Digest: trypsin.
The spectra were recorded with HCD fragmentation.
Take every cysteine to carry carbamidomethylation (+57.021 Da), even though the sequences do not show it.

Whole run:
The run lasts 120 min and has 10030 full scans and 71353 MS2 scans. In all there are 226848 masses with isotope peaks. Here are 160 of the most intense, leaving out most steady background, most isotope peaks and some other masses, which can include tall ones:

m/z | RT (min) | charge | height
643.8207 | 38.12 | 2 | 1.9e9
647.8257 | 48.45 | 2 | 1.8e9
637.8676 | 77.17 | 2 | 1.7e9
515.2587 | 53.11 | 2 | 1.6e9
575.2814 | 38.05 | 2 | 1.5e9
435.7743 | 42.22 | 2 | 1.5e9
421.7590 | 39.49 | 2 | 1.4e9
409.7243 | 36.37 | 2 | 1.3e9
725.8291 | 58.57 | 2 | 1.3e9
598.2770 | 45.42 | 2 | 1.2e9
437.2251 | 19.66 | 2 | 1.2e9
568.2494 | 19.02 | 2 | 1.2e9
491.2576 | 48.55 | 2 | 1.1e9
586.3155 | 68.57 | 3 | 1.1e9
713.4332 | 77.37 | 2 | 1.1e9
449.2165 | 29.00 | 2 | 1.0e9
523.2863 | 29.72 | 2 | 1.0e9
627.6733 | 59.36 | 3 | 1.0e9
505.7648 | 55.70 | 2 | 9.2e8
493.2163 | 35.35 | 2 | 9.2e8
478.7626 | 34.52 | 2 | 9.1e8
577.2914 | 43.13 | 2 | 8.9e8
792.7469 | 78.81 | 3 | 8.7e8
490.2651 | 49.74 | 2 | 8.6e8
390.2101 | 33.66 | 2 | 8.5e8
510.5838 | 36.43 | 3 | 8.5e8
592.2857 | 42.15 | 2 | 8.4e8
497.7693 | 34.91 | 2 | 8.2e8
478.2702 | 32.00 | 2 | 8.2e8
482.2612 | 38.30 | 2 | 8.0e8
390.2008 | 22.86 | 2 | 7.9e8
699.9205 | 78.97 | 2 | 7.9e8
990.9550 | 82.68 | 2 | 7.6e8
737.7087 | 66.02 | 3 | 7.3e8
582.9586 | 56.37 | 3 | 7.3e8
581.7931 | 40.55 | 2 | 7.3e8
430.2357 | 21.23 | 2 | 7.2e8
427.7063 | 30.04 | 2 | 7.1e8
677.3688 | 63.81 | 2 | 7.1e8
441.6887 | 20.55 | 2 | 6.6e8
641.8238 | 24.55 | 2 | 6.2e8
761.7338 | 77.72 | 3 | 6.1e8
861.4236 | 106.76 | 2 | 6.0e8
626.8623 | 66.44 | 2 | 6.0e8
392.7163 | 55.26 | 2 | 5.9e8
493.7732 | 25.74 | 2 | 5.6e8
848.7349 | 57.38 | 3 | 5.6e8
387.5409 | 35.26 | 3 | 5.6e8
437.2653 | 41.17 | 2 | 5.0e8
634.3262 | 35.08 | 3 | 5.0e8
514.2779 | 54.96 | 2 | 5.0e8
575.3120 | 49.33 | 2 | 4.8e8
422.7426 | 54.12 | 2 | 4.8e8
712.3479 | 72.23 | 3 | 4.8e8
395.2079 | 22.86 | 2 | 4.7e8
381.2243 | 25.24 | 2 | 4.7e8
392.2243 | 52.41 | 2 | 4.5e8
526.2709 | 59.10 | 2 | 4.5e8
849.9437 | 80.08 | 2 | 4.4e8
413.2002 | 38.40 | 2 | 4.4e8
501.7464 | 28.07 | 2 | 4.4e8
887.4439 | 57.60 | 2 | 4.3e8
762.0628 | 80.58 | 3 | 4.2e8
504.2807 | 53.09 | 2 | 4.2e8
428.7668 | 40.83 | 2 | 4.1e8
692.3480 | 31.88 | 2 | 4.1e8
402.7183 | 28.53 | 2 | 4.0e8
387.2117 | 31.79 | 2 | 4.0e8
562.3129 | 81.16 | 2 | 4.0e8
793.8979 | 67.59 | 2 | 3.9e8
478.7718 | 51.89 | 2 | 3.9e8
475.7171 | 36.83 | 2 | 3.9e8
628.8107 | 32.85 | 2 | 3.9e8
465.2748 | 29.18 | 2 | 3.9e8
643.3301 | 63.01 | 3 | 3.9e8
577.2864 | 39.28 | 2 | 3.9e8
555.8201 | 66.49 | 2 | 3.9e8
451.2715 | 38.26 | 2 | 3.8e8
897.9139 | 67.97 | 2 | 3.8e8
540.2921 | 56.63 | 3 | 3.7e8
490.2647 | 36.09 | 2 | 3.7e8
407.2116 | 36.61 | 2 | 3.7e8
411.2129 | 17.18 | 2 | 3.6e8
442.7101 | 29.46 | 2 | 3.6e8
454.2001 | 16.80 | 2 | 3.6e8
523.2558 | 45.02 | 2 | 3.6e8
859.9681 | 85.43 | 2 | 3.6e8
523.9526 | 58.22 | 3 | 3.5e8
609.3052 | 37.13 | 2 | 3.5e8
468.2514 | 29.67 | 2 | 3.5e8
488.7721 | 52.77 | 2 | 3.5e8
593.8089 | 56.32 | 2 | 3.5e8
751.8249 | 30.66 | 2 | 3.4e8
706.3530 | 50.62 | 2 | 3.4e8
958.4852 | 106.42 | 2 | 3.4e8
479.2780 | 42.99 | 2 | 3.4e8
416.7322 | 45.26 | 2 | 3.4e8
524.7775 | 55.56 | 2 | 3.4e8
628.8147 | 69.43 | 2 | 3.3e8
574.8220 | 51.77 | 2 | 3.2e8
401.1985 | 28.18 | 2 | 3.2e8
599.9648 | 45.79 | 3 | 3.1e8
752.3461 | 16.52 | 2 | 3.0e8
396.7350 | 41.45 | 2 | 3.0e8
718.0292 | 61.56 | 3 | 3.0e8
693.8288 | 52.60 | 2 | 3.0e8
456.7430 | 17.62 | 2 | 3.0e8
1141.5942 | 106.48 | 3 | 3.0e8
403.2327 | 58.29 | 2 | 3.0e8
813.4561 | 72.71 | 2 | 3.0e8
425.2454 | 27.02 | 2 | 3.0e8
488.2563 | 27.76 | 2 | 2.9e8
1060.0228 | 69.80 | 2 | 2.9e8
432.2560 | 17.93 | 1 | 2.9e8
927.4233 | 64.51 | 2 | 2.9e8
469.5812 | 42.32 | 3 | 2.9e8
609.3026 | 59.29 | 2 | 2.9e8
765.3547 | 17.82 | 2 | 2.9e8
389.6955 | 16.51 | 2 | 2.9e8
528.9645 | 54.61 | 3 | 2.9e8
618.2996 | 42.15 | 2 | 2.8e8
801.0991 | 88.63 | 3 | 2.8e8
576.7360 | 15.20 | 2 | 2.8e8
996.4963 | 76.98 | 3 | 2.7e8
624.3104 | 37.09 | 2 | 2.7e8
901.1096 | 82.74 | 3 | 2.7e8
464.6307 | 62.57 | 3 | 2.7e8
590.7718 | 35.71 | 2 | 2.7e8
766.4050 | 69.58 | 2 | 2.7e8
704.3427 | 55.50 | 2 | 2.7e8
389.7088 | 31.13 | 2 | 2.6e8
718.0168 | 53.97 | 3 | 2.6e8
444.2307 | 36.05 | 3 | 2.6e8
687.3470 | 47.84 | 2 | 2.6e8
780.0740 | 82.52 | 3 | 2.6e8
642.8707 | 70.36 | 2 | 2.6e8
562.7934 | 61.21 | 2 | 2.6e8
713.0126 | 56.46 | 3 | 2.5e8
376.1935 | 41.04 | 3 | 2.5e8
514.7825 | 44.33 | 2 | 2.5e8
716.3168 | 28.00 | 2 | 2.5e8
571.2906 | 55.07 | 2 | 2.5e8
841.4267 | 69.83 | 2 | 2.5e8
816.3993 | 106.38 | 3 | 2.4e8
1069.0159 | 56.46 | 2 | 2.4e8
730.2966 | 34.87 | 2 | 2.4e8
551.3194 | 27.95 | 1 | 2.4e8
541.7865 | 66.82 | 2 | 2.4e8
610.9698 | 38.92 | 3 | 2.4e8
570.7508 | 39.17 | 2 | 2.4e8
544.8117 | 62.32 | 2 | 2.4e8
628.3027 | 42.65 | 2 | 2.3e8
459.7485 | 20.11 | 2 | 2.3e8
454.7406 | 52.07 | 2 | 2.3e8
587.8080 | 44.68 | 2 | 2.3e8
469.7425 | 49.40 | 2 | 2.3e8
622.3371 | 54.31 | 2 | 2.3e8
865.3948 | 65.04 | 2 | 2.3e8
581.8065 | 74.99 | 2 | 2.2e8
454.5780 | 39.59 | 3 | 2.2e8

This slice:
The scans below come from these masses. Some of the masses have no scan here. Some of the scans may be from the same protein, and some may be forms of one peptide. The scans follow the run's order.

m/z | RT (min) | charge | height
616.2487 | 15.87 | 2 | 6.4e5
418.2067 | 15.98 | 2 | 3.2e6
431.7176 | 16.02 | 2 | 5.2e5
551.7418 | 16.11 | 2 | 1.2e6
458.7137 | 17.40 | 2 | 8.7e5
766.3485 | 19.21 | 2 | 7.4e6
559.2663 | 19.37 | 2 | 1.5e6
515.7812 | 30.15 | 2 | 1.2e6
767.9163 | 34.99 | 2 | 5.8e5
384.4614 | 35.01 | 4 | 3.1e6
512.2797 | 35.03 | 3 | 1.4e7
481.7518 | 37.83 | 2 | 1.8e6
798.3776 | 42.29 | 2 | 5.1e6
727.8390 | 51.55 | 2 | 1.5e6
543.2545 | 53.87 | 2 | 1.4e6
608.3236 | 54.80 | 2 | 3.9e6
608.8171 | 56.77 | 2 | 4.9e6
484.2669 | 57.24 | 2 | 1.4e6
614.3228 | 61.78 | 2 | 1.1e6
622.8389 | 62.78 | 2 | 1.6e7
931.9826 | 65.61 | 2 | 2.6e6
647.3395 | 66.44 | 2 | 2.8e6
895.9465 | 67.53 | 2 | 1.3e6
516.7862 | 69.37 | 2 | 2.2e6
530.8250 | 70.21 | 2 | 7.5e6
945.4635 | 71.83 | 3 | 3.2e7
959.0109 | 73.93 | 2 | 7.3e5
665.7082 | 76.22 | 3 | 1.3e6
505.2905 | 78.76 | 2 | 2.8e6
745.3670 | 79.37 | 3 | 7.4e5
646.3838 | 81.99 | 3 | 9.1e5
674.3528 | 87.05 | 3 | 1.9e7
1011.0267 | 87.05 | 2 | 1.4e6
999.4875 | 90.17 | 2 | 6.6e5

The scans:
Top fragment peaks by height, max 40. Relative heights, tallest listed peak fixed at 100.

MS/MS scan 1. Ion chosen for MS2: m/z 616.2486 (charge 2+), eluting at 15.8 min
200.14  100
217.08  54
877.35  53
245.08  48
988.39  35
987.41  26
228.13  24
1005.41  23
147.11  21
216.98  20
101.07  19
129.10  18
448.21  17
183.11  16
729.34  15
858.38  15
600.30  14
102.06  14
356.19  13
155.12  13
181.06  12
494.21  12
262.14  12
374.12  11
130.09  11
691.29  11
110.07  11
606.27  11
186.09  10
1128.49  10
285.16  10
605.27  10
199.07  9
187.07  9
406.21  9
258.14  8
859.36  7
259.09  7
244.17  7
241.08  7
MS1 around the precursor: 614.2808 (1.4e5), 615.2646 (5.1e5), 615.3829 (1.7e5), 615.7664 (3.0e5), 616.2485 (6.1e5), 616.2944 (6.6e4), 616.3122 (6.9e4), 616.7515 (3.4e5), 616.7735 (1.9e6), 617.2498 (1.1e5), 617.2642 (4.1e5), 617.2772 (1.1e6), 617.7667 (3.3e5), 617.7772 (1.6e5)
Explained peaks:
m/z 217.08: a2
m/z 245.08: b2
m/z 987.41: y8
m/z 147.11: y1
m/z 101.07: immonium Q
m/z 129.10: y1-H2O
m/z 729.34: y6
m/z 858.38: y7
m/z 600.30: y5
m/z 102.06: immonium E
m/z 494.21: y8++
m/z 374.12: b3
m/z 130.09: y1-NH3
m/z 110.07: immonium H
m/z 406.21: y3
m/z 258.14: y2-NH3
Possible sequences:
* DEEEEGHMQK (prob. 0.99)

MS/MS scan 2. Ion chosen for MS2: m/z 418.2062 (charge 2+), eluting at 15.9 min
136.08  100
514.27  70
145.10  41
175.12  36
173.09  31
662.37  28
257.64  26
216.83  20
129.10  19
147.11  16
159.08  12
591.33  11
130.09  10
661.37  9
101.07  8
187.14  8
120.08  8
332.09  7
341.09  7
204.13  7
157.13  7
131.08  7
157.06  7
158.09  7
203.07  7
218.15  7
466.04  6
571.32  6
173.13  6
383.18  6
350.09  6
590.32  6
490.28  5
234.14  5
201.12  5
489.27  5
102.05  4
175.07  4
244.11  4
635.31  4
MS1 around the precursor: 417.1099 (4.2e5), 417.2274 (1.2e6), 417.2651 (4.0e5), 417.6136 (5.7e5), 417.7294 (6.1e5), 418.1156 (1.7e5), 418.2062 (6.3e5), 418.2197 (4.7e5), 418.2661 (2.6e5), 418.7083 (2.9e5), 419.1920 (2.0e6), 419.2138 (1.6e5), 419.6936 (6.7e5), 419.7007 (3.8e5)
Explained peaks:
m/z 136.08: immonium Y
m/z 514.27: y5
m/z 175.12: y1
m/z 257.64: y5++
m/z 159.08: b2
m/z 101.07: immonium Q
m/z 131.08: a2
m/z 158.09: y1-NH3
Possible sequences:
* TGYPGGQR (prob. 0.35)

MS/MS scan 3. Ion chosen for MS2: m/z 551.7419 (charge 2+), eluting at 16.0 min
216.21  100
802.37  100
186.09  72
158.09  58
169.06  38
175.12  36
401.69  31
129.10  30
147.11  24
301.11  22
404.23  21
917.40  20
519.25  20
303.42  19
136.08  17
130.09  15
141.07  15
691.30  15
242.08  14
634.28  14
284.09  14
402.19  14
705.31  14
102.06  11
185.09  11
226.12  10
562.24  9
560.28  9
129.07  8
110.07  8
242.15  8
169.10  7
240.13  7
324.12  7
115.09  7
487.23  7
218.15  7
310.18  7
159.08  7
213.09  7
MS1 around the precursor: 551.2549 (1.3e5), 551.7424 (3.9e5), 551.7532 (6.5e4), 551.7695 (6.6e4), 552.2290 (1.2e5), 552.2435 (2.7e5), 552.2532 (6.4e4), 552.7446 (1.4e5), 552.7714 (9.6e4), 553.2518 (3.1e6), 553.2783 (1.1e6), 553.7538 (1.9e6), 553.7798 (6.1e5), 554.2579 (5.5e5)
Explained peaks:
m/z 802.37: y8
m/z 186.09: b2
m/z 158.09: a2
m/z 169.06: b2-NH3
m/z 175.12: y1
m/z 401.69: y8++
m/z 301.11: b3
m/z 404.23: y4
m/z 917.40: y9
m/z 519.25: y5
m/z 141.07: internal AS-H2O
m/z 634.28: y6
m/z 284.09: b3-NH3
m/z 705.31: y7
m/z 185.09: internal DP-CO
m/z 169.10: internal PA
m/z 159.08: internal AS
m/z 213.09: internal DP
Possible sequences:
* NADPADDASAR (prob. 0.99)

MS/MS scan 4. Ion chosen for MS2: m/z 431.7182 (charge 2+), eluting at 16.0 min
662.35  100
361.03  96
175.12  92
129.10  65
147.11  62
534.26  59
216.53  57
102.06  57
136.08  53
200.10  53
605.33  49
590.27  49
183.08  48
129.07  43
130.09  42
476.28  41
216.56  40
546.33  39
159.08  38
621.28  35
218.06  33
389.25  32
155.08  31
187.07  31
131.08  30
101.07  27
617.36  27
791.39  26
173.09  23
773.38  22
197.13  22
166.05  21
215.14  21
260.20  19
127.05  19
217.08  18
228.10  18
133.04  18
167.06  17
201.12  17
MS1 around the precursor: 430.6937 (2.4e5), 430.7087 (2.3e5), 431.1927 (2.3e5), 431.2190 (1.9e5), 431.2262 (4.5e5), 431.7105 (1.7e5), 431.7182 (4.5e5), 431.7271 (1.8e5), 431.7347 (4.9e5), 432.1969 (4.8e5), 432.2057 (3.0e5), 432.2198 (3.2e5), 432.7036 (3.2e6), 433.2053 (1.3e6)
Explained peaks:
m/z 662.35: y6
m/z 175.12: y1
m/z 605.33: y5
m/z 183.08: b2-H2O
m/z 389.25: y3
m/z 791.39: y7
m/z 173.09: a2
m/z 773.38: y7-H2O
Possible sequences:
* AQ[+0.9840]GTDITR (prob. 0.90)
* AQGTDITR at M+1 (prob. 0.05)
Either deamidation, or the instrument picked a heavier isotope.

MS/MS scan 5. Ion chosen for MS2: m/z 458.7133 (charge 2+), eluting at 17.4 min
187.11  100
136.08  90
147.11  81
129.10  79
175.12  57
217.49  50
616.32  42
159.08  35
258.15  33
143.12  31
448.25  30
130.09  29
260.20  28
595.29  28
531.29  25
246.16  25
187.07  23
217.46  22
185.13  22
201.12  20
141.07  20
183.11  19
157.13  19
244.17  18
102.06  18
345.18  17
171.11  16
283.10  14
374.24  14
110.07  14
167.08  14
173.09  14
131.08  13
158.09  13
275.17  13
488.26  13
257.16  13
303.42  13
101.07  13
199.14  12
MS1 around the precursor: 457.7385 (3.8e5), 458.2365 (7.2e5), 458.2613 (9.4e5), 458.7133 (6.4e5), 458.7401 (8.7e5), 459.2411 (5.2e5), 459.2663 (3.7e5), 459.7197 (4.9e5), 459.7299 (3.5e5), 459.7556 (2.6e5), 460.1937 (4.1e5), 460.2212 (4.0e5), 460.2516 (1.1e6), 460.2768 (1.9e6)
Explained peaks:
m/z 136.08: immonium Y
m/z 175.12: y1
m/z 159.08: b2
m/z 448.25: y4
m/z 595.29: y5
m/z 531.29: y5-CH4SO
m/z 141.07: b2-H2O
m/z 131.08: a2
m/z 158.09: y1-NH3
m/z 257.16: y2-NH3
Possible sequences:
* TGYM[+15.9949]SSVR (prob. 0.98)

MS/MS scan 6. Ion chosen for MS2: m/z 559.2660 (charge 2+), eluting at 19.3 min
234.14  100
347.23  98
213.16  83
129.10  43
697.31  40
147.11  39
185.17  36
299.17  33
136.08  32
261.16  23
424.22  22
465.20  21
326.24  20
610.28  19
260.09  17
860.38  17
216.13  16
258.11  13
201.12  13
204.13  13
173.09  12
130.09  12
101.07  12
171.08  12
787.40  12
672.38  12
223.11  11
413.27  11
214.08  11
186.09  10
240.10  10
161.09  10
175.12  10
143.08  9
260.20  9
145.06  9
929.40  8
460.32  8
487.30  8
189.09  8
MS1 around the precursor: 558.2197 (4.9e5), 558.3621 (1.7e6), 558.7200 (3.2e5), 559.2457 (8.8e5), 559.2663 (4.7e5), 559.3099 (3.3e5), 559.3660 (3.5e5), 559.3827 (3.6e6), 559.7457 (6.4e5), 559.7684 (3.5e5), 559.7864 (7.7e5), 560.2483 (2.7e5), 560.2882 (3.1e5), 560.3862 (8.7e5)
Explained peaks:
m/z 260.09: b3
m/z 101.07: immonium Q
m/z 787.40: y8
m/z 672.38: y7
m/z 175.12: y1
m/z 145.06: b2
m/z 487.30: y5
Possible sequences:
* SGDADGQLAGAR (prob. 0.90)

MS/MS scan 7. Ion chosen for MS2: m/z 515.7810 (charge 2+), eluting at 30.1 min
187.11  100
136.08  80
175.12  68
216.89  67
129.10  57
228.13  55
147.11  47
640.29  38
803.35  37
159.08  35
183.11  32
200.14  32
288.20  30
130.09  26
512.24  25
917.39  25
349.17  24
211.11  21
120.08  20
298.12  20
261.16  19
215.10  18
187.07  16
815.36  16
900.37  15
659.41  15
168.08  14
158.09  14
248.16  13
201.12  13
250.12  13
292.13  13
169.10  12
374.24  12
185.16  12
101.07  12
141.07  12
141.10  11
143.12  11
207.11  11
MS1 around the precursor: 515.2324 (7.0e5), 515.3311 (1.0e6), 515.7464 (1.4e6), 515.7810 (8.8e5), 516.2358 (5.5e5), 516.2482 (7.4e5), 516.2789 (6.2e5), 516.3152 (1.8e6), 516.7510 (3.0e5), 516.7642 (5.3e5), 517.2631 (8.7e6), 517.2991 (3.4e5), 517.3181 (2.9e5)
Explained peaks:
m/z 129.10: y1-H2O
m/z 147.11: y1
m/z 640.29: b7-NH3
m/z 159.08: a2
m/z 130.09: y1-NH3
m/z 261.16: y2
m/z 187.07: b2
m/z 659.41: y6
m/z 374.24: y3
Possible sequences:
* DANASVVLNK (prob. 0.99)

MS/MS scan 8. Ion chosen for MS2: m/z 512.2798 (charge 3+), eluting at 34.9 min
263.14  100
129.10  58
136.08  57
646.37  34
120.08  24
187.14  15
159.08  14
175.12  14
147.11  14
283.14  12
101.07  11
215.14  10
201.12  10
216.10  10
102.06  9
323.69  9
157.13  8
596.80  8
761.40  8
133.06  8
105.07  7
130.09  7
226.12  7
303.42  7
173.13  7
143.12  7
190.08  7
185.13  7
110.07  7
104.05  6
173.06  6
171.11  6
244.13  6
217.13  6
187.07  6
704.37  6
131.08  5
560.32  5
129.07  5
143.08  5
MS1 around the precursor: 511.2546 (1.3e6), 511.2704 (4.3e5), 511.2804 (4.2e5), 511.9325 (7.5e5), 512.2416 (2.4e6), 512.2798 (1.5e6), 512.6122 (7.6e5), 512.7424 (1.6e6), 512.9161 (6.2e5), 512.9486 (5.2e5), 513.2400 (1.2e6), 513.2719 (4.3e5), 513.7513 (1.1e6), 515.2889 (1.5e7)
Explained peaks:
m/z 646.37: y5
m/z 120.08: immonium F
m/z 175.12: y1
m/z 102.06: immonium E
m/z 323.69: y5++
m/z 596.80: y10++
Possible sequences:
* KTISSEDKPFNLR (prob. 0.90)

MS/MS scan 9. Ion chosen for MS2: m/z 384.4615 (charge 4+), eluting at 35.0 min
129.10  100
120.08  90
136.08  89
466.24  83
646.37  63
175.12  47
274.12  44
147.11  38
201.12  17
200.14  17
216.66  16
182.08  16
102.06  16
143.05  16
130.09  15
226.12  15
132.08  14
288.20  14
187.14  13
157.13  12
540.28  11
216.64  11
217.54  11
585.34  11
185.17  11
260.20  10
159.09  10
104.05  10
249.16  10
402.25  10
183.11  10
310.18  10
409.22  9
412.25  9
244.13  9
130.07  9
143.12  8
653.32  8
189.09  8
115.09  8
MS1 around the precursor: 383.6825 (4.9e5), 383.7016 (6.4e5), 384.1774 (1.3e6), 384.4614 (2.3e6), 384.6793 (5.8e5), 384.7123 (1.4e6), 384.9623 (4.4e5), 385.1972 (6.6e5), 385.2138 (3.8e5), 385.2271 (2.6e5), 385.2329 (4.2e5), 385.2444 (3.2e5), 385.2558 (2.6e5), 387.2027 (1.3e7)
Explained peaks:
m/z 120.08: immonium F
m/z 646.37: y5
m/z 175.12: y1
m/z 102.06: immonium E
m/z 288.20: y2
m/z 402.25: y3
m/z 412.25: b4-H2O
Possible sequences:
* KTISSEDKPFNLR (prob. 0.90)

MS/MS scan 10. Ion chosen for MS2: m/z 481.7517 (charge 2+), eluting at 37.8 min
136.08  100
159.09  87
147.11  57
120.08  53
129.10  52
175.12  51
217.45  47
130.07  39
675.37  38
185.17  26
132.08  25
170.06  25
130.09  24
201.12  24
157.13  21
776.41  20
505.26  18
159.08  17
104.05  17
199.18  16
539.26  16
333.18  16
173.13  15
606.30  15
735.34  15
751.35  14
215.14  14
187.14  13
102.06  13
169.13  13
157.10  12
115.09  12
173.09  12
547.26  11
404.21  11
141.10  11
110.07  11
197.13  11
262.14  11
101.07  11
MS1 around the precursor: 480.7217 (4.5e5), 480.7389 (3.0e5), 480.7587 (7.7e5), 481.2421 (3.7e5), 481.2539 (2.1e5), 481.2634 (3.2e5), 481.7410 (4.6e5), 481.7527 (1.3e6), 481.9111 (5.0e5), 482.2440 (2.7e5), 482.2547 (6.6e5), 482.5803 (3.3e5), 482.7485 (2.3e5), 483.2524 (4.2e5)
Explained peaks:
m/z 159.09: immonium W
m/z 147.11: y1
m/z 129.10: y1-H2O
m/z 675.37: y7
m/z 130.09: y1-NH3
m/z 776.41: y8
m/z 505.26: y5
m/z 333.18: y3
m/z 404.21: y4
m/z 262.14: y2
Possible sequences:
* WTGLTAADK (prob. 0.99)

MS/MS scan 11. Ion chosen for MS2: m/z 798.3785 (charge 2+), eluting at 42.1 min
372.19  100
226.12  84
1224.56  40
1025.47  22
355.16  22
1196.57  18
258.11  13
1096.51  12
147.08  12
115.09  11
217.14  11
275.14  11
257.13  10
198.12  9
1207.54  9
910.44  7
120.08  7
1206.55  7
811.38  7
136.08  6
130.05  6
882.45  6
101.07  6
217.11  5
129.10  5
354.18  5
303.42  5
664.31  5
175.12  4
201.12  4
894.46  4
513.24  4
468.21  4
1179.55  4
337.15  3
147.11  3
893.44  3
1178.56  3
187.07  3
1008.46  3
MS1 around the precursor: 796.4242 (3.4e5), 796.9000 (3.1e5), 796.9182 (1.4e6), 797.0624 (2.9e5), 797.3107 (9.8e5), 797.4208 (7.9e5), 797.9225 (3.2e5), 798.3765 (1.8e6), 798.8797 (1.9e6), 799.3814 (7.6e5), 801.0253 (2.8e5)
Explained peaks:
m/z 372.19: y3
m/z 226.12: internal QP
m/z 1224.56: b10
m/z 1025.47: b8
m/z 355.16: y3-NH3
m/z 1196.57: a10
m/z 258.11: y2-NH3
m/z 1096.51: b9
m/z 147.08: y1
m/z 275.14: y2
m/z 257.13: y2-H2O
m/z 198.12: internal QP-CO
m/z 1207.54: b10-NH3
m/z 910.44: b7
m/z 120.08: immonium F
m/z 1206.55: b10-H2O
m/z 811.38: b6
m/z 136.08: immonium Y
m/z 130.05: y1-NH3
m/z 882.45: a7
m/z 101.07: a1
m/z 354.18: y3-H2O
m/z 664.31: b5
m/z 513.24: b8++
m/z 187.07: internal DA
Possible sequences:
* QRESYFVDAQPQQ (prob. 0.99)

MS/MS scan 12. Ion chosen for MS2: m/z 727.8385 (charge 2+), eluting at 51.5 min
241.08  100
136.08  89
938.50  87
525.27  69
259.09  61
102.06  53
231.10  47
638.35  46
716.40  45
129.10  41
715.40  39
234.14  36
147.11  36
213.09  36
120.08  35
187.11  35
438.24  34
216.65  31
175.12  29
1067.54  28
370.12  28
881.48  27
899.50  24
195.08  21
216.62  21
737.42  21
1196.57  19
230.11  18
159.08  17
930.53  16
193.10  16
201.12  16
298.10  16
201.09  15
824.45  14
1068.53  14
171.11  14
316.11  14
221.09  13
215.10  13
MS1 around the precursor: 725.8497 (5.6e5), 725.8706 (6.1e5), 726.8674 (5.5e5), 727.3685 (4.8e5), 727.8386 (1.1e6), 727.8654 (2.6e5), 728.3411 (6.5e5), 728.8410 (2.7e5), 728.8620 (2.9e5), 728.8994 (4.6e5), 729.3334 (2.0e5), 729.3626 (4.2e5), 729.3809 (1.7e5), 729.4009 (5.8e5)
Explained peaks:
m/z 241.08: b2-H2O
m/z 938.50: y10
m/z 525.27: y5
m/z 259.09: b2
m/z 102.06: a1
m/z 231.10: a2
m/z 638.35: y6
m/z 129.10: y1-H2O
m/z 234.14: y2
m/z 147.11: y1
m/z 120.08: immonium F
m/z 187.11: internal SV
m/z 438.24: y4
m/z 1067.54: y11
m/z 370.12: b3-H2O
m/z 881.48: y9
m/z 737.42: y7
m/z 1196.57: y12
m/z 201.12: internal LS
m/z 298.10: internal EEG-H2O
m/z 824.45: y8
m/z 316.11: internal EEG
Possible sequences:
* EEEEGGSVLSGFSK (prob. 0.99)

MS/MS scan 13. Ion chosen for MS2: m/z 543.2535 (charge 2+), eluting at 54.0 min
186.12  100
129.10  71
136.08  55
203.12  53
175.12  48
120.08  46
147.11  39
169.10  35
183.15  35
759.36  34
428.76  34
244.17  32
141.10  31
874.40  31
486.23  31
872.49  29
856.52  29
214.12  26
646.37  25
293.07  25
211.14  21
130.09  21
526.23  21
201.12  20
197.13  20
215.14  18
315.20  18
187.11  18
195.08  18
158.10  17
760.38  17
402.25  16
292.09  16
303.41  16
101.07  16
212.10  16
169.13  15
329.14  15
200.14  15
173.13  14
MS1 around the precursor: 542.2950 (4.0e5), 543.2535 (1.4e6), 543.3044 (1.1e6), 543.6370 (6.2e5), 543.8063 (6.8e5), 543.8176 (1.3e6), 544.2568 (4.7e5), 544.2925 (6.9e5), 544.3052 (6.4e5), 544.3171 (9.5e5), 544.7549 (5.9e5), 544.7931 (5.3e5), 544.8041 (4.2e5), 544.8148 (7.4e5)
Explained peaks:
m/z 175.12: y1
m/z 759.36: y6
m/z 874.40: y7
m/z 486.23: y8++
m/z 195.08: b2-NH3
m/z 402.25: y3
m/z 212.10: b2
Possible sequences:
* NPDNNENLR (prob. 0.99)

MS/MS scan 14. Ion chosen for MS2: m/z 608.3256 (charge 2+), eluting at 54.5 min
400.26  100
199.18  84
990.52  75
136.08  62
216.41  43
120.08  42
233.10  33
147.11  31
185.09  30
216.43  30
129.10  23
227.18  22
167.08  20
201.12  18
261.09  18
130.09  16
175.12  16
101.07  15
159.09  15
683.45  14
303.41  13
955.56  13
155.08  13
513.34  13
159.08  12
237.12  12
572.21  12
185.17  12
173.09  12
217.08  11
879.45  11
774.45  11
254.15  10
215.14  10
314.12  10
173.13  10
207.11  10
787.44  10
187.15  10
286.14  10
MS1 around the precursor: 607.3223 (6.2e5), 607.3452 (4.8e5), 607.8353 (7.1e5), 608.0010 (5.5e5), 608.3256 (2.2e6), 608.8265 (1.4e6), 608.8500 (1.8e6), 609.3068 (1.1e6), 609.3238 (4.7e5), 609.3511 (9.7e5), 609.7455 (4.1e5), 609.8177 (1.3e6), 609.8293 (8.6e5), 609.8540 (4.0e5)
Explained peaks:
m/z 400.26: y4
m/z 233.10: a2
m/z 147.11: y1
m/z 129.10: y1-H2O
m/z 261.09: b2
m/z 130.09: y1-NH3
m/z 683.45: y7
m/z 955.56: y10
m/z 513.34: y5
m/z 572.21: b6-H2O
m/z 254.15: internal PGV
m/z 314.12: b3-H2O
Possible sequences:
* EMASNGLIPGVK (prob. 0.90)

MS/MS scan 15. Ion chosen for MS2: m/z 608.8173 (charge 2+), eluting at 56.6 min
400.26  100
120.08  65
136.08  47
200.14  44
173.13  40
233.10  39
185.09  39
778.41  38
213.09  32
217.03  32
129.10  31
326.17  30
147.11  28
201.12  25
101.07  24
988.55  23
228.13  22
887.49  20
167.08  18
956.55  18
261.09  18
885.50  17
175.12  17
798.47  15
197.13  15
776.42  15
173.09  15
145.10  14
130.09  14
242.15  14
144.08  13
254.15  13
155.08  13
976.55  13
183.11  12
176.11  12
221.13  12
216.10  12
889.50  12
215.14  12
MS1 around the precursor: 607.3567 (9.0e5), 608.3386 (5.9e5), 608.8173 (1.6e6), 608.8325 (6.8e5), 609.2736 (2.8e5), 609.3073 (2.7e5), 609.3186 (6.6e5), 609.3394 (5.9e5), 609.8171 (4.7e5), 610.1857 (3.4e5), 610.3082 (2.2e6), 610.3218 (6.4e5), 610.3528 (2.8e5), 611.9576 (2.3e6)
Compared with scan 14, this peptide measures about 0.98 Da heavier. The peaks in common include scan 14's b2, y1 and y4. Moved by the same mass: scan 14's y10 to 956.55.
Explained peaks:
m/z 400.26: y4
m/z 233.10: a2
m/z 129.10: y1-H2O
m/z 147.11: y1
m/z 956.55: y10
m/z 261.09: b2
m/z 885.50: y9
m/z 798.47: y8
m/z 130.09: y1-NH3
m/z 254.15: internal PGV
Possible sequences:
* EMASN[+0.9840]GLIPGVK (prob. 0.80)

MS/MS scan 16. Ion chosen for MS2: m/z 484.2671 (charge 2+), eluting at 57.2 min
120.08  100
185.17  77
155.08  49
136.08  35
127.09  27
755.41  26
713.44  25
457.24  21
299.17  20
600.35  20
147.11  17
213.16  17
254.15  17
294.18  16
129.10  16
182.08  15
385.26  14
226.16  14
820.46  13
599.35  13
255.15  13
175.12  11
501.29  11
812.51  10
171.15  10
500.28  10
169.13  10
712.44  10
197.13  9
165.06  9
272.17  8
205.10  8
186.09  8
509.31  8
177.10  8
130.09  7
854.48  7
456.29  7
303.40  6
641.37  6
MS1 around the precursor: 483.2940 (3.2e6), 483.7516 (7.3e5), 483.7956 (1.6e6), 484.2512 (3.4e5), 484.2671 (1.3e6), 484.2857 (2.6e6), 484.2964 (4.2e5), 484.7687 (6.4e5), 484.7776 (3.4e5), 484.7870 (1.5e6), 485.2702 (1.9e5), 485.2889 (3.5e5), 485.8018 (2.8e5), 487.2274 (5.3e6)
Explained peaks:
m/z 120.08: immonium F
m/z 147.11: y1
m/z 129.10: y1-H2O
m/z 820.46: y8
m/z 205.10: b2
m/z 186.09: internal GGA
m/z 177.10: a2
m/z 130.09: y1-NH3
Possible sequences:
* FGGAEVFIK (prob. 0.65)

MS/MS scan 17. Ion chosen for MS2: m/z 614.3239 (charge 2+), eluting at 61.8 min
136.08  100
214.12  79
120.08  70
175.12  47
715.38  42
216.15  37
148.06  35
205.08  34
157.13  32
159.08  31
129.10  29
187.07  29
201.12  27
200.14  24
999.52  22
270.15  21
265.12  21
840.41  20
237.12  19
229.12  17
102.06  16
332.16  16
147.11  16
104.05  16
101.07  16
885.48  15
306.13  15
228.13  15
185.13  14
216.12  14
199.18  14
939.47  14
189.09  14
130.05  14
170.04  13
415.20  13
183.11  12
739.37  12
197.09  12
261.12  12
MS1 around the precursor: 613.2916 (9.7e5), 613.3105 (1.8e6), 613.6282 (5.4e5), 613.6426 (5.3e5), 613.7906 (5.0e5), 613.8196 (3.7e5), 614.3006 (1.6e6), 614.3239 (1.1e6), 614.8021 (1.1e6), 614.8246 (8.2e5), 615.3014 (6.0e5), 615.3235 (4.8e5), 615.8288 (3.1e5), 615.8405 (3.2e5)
Explained peaks:
m/z 136.08: immonium Y
m/z 175.12: y1
m/z 715.38: y5
m/z 201.12: a2
m/z 999.52: y8
m/z 229.12: b2
m/z 885.48: y7
Possible sequences:
* LDNGLTYYIR (prob. 0.90)

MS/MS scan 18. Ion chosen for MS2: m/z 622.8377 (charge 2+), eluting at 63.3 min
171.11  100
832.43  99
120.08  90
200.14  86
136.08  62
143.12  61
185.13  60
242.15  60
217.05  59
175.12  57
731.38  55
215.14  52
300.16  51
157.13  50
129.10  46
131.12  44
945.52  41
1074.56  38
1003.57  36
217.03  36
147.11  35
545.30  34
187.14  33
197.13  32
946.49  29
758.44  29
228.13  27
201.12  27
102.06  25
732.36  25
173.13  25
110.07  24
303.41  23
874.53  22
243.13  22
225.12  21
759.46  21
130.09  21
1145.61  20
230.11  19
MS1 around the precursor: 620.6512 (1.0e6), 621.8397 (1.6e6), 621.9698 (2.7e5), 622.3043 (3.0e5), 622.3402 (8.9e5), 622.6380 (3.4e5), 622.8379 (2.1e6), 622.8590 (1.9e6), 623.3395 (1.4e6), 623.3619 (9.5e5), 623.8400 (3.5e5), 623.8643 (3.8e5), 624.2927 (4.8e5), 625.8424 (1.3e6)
Explained peaks:
m/z 171.11: b2
m/z 832.43: y6
m/z 143.12: a2
m/z 175.12: y1
m/z 731.38: y5
m/z 300.16: b3
m/z 945.52: y7
m/z 1074.56: y8
m/z 545.30: y4
m/z 102.06: immonium E
Possible sequences:
* VAELTWEQIR (prob. 0.99)

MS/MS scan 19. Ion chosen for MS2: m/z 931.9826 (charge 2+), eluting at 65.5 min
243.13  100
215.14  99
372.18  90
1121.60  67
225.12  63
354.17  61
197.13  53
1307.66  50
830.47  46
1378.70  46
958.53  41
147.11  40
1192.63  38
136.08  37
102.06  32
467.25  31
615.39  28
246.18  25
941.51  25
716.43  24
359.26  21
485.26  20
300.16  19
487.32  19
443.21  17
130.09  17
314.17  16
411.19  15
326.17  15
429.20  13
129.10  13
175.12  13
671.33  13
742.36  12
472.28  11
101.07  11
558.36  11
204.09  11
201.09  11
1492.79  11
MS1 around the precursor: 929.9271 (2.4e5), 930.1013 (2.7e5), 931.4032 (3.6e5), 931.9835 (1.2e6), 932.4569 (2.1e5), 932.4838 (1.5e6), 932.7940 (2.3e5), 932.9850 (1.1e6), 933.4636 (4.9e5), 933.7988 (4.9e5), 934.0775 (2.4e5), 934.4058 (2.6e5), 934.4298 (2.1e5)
Explained peaks:
m/z 243.13: b2
m/z 215.14: a2
m/z 372.18: b3
m/z 1121.60: y10
m/z 225.12: b2-H2O
m/z 354.17: b3-H2O
m/z 1307.66: y12
m/z 830.47: y8
m/z 1378.70: y13
m/z 958.53: y9
m/z 147.11: y1
m/z 1192.63: y11
m/z 136.08: immonium Y
m/z 102.06: a1
m/z 467.25: b4-H2O
m/z 615.39: y6
m/z 246.18: y2
m/z 941.51: y9-NH3
m/z 716.43: y7
m/z 359.26: y3
m/z 485.26: b4
m/z 300.16: internal LAD
m/z 487.32: y4
m/z 130.09: y1-NH3
m/z 314.17: internal ELA
m/z 429.20: internal ELAD
m/z 129.10: y1-H2O
m/z 671.33: b6
m/z 742.36: b7
m/z 101.07: immonium Q
m/z 558.36: y5
Possible sequences:
* EIELADAYQNTGAQLVK (prob. 0.99)

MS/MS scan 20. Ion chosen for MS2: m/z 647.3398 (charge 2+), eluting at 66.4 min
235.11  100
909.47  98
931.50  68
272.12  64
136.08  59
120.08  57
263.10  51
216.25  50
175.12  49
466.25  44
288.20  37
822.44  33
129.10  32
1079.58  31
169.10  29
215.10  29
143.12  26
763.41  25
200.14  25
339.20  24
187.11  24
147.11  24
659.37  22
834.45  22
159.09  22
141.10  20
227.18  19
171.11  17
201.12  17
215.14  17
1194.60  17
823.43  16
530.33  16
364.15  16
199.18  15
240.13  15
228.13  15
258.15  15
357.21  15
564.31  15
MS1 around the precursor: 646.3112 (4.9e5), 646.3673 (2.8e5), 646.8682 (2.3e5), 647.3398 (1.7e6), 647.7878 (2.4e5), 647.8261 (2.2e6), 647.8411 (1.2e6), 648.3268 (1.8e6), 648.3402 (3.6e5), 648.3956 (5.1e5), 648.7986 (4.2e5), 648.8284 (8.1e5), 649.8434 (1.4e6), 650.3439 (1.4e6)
Explained peaks:
m/z 909.47: y7
m/z 272.12: b3
m/z 136.08: immonium Y
m/z 175.12: y1
m/z 822.44: y6
m/z 1079.58: y9
m/z 215.10: b2
m/z 187.11: a2
m/z 659.37: y5
m/z 1194.60: y10
m/z 530.33: y4
m/z 240.13: internal GLS-H2O
m/z 258.15: internal GLS
Possible sequences:
* VDGLSYEILER (prob. 0.99)
Likely interfering peptide: DFTPAAQAAFQK/2 at m/z 647.83, with y1 147.11, b2 263.10, b3 364.15, y5 564.31, y7 763.41, y8 834.45, y9 931.50

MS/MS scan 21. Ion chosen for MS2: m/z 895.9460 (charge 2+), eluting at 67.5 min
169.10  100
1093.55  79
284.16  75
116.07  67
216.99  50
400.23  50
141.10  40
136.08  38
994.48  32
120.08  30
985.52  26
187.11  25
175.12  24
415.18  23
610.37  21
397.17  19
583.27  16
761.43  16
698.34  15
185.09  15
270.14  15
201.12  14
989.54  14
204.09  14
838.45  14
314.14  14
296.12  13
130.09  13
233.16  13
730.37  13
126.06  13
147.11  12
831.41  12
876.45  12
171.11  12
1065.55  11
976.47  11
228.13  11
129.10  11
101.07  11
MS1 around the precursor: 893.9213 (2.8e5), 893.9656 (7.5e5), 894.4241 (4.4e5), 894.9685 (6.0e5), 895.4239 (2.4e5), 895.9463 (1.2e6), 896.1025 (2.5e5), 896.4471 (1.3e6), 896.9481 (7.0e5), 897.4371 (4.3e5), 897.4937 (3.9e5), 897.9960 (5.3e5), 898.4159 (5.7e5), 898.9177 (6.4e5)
Explained peaks:
m/z 169.10: y2-H2O
m/z 1093.55: b9
m/z 284.16: y3
m/z 116.07: y1
m/z 136.08: immonium Y
m/z 994.48: b8
m/z 120.08: immonium F
m/z 187.11: y2
m/z 415.18: internal PSET
m/z 583.27: y6-H2O
m/z 698.34: y7
m/z 185.09: internal PS
m/z 270.14: internal TPA
m/z 314.14: internal PSE
m/z 296.12: internal PSE-H2O
m/z 233.16: a2
m/z 730.37: b6
m/z 1065.55: a9
m/z 976.47: b8-H2O
Possible sequences:
* IFFANHTYVPSETPAP (prob. 0.90)

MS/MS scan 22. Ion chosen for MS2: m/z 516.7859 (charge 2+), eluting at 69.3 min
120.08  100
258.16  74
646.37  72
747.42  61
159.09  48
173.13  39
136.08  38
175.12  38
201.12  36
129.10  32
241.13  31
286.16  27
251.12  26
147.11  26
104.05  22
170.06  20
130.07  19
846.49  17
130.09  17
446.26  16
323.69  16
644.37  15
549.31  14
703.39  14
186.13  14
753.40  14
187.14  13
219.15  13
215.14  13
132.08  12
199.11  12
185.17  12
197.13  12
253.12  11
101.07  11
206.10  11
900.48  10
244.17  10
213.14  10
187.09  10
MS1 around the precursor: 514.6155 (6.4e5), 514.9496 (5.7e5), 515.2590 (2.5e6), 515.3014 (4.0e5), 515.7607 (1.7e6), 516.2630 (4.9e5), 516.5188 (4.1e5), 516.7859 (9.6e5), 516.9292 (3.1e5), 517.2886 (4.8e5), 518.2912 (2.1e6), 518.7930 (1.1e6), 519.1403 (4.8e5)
Explained peaks:
m/z 120.08: immonium F
m/z 258.16: a2
m/z 646.37: y6
m/z 747.42: y7
m/z 159.09: immonium W
m/z 173.13: internal VT-CO
m/z 175.12: y1
m/z 201.12: internal VT
m/z 286.16: b2
m/z 846.49: y8
m/z 323.69: y6++
m/z 549.31: y5
m/z 199.11: internal TP
Possible sequences:
* WVTPGFGLR (prob. 0.99)

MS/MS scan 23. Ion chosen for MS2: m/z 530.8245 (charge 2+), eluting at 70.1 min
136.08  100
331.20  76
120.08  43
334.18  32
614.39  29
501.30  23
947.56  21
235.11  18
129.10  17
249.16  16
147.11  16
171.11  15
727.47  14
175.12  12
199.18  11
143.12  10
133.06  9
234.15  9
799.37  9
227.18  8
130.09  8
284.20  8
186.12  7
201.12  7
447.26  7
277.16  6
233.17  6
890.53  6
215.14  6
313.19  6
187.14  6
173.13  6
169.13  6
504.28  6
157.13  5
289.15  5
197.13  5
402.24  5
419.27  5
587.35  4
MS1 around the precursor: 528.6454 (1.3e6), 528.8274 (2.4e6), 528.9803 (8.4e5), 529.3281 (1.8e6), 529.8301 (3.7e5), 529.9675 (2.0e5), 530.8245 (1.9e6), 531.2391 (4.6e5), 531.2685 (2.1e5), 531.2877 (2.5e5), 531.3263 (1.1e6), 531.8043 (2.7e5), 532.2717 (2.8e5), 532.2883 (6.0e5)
Explained peaks:
m/z 136.08: immonium Y
m/z 334.18: b3
m/z 947.56: y9
m/z 129.10: y1-H2O
m/z 147.11: y1
m/z 171.11: b2
m/z 727.47: y7
m/z 143.12: a2
m/z 130.09: y1-NH3
m/z 284.20: internal GLL
m/z 447.26: internal YGLL
m/z 890.53: y8
m/z 504.28: b5
Possible sequences:
* LGYGLLVTPK (prob. 0.90)
* LGYLGLVTPK (prob. 0.10)
Two adjacent residues could be the other way round.

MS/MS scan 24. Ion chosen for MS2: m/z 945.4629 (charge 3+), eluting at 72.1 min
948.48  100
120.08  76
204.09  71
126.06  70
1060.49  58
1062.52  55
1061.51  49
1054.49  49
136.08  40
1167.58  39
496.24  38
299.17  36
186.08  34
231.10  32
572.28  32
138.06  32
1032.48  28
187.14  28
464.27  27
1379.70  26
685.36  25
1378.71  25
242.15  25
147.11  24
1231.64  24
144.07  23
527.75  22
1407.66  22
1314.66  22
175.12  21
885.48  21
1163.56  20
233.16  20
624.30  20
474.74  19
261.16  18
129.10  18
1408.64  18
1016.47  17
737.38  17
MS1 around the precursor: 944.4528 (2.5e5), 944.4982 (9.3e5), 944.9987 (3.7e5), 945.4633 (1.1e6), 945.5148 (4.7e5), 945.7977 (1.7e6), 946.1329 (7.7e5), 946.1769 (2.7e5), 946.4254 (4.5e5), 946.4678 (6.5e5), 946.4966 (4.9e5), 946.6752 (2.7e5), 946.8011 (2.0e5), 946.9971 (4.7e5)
Explained peaks: no ion series assigned
Possible sequences: unassigned

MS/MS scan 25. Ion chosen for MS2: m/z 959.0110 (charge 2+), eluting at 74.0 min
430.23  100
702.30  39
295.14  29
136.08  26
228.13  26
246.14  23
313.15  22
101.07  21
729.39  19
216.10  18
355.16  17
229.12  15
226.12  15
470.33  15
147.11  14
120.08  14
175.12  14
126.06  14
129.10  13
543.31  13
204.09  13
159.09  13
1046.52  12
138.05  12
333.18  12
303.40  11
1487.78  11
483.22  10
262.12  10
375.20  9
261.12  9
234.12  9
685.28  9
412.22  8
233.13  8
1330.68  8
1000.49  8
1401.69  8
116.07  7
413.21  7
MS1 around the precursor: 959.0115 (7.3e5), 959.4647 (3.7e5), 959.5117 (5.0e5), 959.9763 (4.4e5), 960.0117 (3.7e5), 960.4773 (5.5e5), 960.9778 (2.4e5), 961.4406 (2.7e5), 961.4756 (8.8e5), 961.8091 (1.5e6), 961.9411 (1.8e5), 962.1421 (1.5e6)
Explained peaks:
m/z 430.23: y4
m/z 295.14: internal PSQ-H2O
m/z 228.13: y2-H2O
m/z 246.14: y2
m/z 313.15: internal PSQ
m/z 101.07: immonium Q
m/z 216.10: internal AGS
m/z 229.12: y2-NH3
m/z 120.08: immonium F
m/z 543.31: y5
m/z 1046.52: b10
m/z 333.18: y3
m/z 1487.78: b14
m/z 262.12: b2
m/z 375.20: b3
m/z 234.12: a2
m/z 412.22: y4-H2O
m/z 413.21: y4-NH3
Possible sequences:
* NFLAGSKDNVISQIPSQV (prob. 0.90)

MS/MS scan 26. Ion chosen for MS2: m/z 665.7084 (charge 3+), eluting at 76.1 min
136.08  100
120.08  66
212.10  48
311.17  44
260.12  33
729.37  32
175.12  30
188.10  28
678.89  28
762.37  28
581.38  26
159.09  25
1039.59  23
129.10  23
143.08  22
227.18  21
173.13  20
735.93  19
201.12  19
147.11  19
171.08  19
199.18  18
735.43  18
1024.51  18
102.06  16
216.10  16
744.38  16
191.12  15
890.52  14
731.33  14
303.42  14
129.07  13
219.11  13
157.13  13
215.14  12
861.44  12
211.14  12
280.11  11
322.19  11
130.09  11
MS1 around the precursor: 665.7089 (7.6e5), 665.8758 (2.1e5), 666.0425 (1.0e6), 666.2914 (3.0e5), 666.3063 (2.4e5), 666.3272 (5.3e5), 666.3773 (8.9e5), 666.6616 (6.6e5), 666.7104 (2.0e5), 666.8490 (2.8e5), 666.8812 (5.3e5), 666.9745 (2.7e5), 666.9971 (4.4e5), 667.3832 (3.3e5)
Explained peaks:
m/z 120.08: immonium F
m/z 311.17: internal PNV
m/z 175.12: y1
m/z 188.10: a2
m/z 678.89: y13++
m/z 581.38: y5
m/z 1039.59: y10
m/z 735.93: y14++ isotope
m/z 735.43: y14++
m/z 102.06: immonium E
m/z 216.10: b2
m/z 890.52: y17++
Possible sequences:
* NTPNVIGFLGGSEKPVPLR (prob. 0.90)

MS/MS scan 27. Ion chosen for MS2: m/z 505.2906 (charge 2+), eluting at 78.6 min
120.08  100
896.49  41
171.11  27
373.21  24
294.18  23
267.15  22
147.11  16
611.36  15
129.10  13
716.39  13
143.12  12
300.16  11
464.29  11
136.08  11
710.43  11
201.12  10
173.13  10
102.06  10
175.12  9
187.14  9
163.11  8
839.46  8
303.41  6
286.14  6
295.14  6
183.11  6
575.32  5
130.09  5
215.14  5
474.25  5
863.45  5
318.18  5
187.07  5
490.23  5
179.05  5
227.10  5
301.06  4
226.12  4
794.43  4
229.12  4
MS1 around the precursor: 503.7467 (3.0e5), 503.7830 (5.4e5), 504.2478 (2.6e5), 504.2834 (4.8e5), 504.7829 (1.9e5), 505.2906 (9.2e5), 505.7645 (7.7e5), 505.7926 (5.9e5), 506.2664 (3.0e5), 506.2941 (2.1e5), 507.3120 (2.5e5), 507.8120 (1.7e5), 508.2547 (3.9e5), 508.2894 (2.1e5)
Explained peaks:
m/z 120.08: immonium F
m/z 896.49: y8
m/z 171.11: b2
m/z 294.18: y2
m/z 147.11: y1
m/z 611.36: y5
m/z 129.10: y1-H2O
m/z 143.12: a2
m/z 300.16: b3
m/z 464.29: y4
m/z 710.43: y6
m/z 201.12: internal EV-CO
m/z 102.06: immonium E
m/z 839.46: y7
m/z 286.14: internal GEV
m/z 130.09: y1-NH3
m/z 318.18: internal FGI
m/z 187.07: internal GE
m/z 229.12: internal EV
Possible sequences:
* IGEVFGIFK (prob. 0.99)
Likely interfering peptide: FFEITPEK/2 at m/z 505.76, with b2 295.14, y3 373.21, y4 474.25, y6 716.39, y7 863.45

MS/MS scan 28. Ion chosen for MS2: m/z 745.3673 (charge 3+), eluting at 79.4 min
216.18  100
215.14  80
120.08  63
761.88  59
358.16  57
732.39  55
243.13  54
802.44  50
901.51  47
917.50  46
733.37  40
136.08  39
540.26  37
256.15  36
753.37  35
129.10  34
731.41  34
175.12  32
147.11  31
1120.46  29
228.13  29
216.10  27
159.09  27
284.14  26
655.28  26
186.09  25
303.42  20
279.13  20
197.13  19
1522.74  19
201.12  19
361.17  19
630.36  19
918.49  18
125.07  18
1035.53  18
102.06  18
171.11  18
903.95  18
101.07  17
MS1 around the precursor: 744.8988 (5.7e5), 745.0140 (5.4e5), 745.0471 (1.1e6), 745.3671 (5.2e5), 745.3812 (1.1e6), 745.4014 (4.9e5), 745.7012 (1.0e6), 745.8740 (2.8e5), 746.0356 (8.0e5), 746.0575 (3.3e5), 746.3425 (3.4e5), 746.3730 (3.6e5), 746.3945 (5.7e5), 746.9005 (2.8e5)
Explained peaks:
m/z 215.14: a2
m/z 761.88: y13++
m/z 358.16: b3
m/z 243.13: b2
m/z 136.08: immonium Y
m/z 540.26: y4
m/z 753.37: y13-NH3++
m/z 175.12: y1
m/z 159.09: immonium W
m/z 655.28: y5
m/z 102.06: immonium E
Possible sequences:
* LEDAPWPATKDELIDYAMR (prob. 0.90)

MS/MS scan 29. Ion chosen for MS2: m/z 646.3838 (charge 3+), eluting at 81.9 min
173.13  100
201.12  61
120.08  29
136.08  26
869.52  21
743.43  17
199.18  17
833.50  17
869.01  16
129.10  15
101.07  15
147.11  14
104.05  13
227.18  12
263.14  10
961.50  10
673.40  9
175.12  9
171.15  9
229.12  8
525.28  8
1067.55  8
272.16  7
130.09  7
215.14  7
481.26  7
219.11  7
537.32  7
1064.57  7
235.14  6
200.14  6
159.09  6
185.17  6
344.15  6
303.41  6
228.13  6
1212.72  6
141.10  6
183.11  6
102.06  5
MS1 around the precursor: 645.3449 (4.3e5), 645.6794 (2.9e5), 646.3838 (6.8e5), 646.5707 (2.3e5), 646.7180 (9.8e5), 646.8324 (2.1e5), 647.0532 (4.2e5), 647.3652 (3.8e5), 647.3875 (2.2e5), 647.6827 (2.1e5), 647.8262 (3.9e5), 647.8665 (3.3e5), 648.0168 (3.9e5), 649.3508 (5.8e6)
Explained peaks:
m/z 173.13: a2
m/z 201.12: b2
m/z 869.52: y17++ isotope
m/z 743.43: y7
m/z 833.50: y16++
m/z 869.01: y17++
m/z 129.10: y1-H2O
m/z 147.11: y1
m/z 229.12: internal LD
m/z 272.16: b3
m/z 130.09: y1-NH3
m/z 1212.72: y11
m/z 183.11: b2-H2O
m/z 102.06: immonium E
Possible sequences:
* TVAPSLGVLDKLPIGETVK (prob. 0.90)

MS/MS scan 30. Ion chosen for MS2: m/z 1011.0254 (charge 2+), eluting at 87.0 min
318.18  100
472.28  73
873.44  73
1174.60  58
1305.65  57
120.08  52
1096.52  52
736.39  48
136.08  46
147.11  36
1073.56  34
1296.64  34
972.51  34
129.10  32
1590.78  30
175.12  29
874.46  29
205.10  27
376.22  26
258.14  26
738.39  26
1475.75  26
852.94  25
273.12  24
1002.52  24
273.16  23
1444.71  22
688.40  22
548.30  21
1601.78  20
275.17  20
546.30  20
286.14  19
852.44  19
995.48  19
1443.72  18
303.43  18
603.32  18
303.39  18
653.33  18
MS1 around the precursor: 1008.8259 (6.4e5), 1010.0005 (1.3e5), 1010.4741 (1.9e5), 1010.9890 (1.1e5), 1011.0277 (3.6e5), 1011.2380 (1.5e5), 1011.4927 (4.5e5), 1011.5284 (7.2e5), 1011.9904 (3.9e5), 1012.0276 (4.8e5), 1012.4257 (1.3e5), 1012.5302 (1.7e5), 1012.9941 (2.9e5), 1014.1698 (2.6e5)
Explained peaks:
m/z 318.18: b3
m/z 873.44: y8
m/z 1174.60: y11
m/z 1305.65: y12
m/z 120.08: immonium F
m/z 736.39: y7
m/z 147.11: y1
m/z 1073.56: y10
m/z 972.51: y9
m/z 129.10: y1-H2O
m/z 1590.78: y15
m/z 205.10: b2
m/z 376.22: y3
m/z 258.14: y2-NH3
m/z 1475.75: y14
m/z 852.94: y16++ isotope
m/z 1002.52: p-NH3++
m/z 548.30: y5
m/z 275.17: y2
m/z 546.30: b5
m/z 286.14: internal LDG
m/z 852.44: y16++
m/z 603.32: b6
m/z 653.33: y12++
Possible sequences:
* FGILDGLMTTVHSTTATQK (prob. 0.99)

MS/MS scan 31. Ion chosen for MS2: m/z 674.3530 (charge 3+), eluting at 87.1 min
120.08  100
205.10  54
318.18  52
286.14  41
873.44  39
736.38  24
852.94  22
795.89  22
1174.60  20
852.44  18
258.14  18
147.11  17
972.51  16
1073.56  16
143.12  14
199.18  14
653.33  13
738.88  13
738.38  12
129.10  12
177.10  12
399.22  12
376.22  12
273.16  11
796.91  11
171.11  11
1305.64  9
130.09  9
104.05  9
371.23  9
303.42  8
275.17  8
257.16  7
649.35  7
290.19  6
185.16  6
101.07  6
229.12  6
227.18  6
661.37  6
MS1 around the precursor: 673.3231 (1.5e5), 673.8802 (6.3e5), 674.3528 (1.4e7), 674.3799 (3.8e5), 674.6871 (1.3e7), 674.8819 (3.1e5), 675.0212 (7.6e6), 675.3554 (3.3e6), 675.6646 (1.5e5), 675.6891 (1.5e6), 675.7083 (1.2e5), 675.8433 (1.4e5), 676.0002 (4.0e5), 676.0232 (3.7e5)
Same neutral mass as scan 30, in a different charge state and at about the same time. The peaks in common include that scan's y7, y8, y9, y10, y11, y12, y12++ and y16++.
Explained peaks:
m/z 120.08: immonium F
m/z 205.10: b2
m/z 318.18: b3
m/z 286.14: internal LDG
m/z 873.44: y8
m/z 736.38: y7
m/z 852.94: y16++ isotope
m/z 795.89: y15++
m/z 1174.60: y11
m/z 852.44: y16++
m/z 258.14: y2-NH3
m/z 147.11: y1
m/z 972.51: y9
m/z 1073.56: y10
m/z 143.12: internal GI-CO
m/z 199.18: internal IL-CO
m/z 653.33: y12++
m/z 738.88: y14++ isotope
m/z 738.38: y14++
m/z 129.10: y1-H2O
m/z 177.10: a2
m/z 399.22: internal GILD
m/z 376.22: y3
m/z 171.11: internal GI
m/z 1305.64: y12
m/z 130.09: y1-NH3
m/z 104.05: immonium M
m/z 275.17: y2
m/z 257.16: y2-H2O
m/z 649.35: y6
m/z 290.19: a3
m/z 101.07: immonium Q
m/z 229.12: internal LD
m/z 227.18: internal IL
Possible sequences:
* FGILDGLMTTVHSTTATQK (prob. 0.99)

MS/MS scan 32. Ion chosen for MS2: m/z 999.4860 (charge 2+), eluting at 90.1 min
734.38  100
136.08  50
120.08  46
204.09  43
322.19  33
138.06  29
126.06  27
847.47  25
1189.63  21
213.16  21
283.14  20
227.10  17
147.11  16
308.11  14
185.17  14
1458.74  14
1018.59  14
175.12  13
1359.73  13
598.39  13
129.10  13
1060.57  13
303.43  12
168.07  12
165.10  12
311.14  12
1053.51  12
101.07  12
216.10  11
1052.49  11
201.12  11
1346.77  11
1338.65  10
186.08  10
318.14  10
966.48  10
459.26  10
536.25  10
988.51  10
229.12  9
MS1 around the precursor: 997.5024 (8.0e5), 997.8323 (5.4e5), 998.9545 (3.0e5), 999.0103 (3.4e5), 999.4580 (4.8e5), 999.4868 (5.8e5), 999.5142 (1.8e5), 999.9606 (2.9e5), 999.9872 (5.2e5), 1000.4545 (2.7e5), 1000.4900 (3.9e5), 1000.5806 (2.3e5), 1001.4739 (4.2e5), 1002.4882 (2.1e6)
Explained peaks:
m/z 734.38: y6
m/z 120.08: immonium F
m/z 322.19: y2
m/z 847.47: y7
m/z 1189.63: y10
m/z 308.11: b2
m/z 175.12: y1
m/z 1359.73: y12
m/z 1060.57: y9
Possible sequences:
* FCTTEGIENVIPLSDFR (prob. 0.99)

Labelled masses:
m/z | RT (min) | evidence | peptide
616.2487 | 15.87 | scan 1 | DEEEEGHMQK
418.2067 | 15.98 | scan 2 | TGYPGGQR (only a guess)
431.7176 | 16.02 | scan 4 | AQ[+0.9840]GTDITR
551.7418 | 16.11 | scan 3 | NADPADDASAR
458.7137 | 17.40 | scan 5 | TGYM[+15.9949]SSVR
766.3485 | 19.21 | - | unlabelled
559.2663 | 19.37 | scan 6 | SGDADGQLAGAR
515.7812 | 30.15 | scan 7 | DANASVVLNK
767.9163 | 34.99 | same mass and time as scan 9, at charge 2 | KTISSEDKPFNLR
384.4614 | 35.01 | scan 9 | KTISSEDKPFNLR
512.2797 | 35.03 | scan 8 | KTISSEDKPFNLR
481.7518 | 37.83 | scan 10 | WTGLTAADK
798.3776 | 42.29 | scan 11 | QRESYFVDAQPQQ
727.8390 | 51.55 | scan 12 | EEEEGGSVLSGFSK
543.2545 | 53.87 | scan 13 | NPDNNENLR
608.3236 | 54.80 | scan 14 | EMASNGLIPGVK
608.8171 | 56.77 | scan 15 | EMASN[+0.9840]GLIPGVK (uncertain)
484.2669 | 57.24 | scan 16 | FGGAEVFIK (uncertain)
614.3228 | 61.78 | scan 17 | LDNGLTYYIR
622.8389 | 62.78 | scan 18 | VAELTWEQIR
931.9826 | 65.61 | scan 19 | EIELADAYQNTGAQLVK
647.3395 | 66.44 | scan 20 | VDGLSYEILER
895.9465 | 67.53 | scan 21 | IFFANHTYVPSETPAP
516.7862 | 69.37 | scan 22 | WVTPGFGLR
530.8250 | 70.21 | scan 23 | LGYGLLVTPK
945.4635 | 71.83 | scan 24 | unlabelled
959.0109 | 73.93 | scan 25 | NFLAGSKDNVISQIPSQV
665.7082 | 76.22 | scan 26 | NTPNVIGFLGGSEKPVPLR
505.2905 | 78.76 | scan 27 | IGEVFGIFK
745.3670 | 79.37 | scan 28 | LEDAPWPATKDELIDYAMR
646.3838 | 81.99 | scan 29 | TVAPSLGVLDKLPIGETVK
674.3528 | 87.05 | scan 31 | FGILDGLMTTVHSTTATQK
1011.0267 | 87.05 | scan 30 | FGILDGLMTTVHSTTATQK
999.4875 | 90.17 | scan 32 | FCTTEGIENVIPLSDFR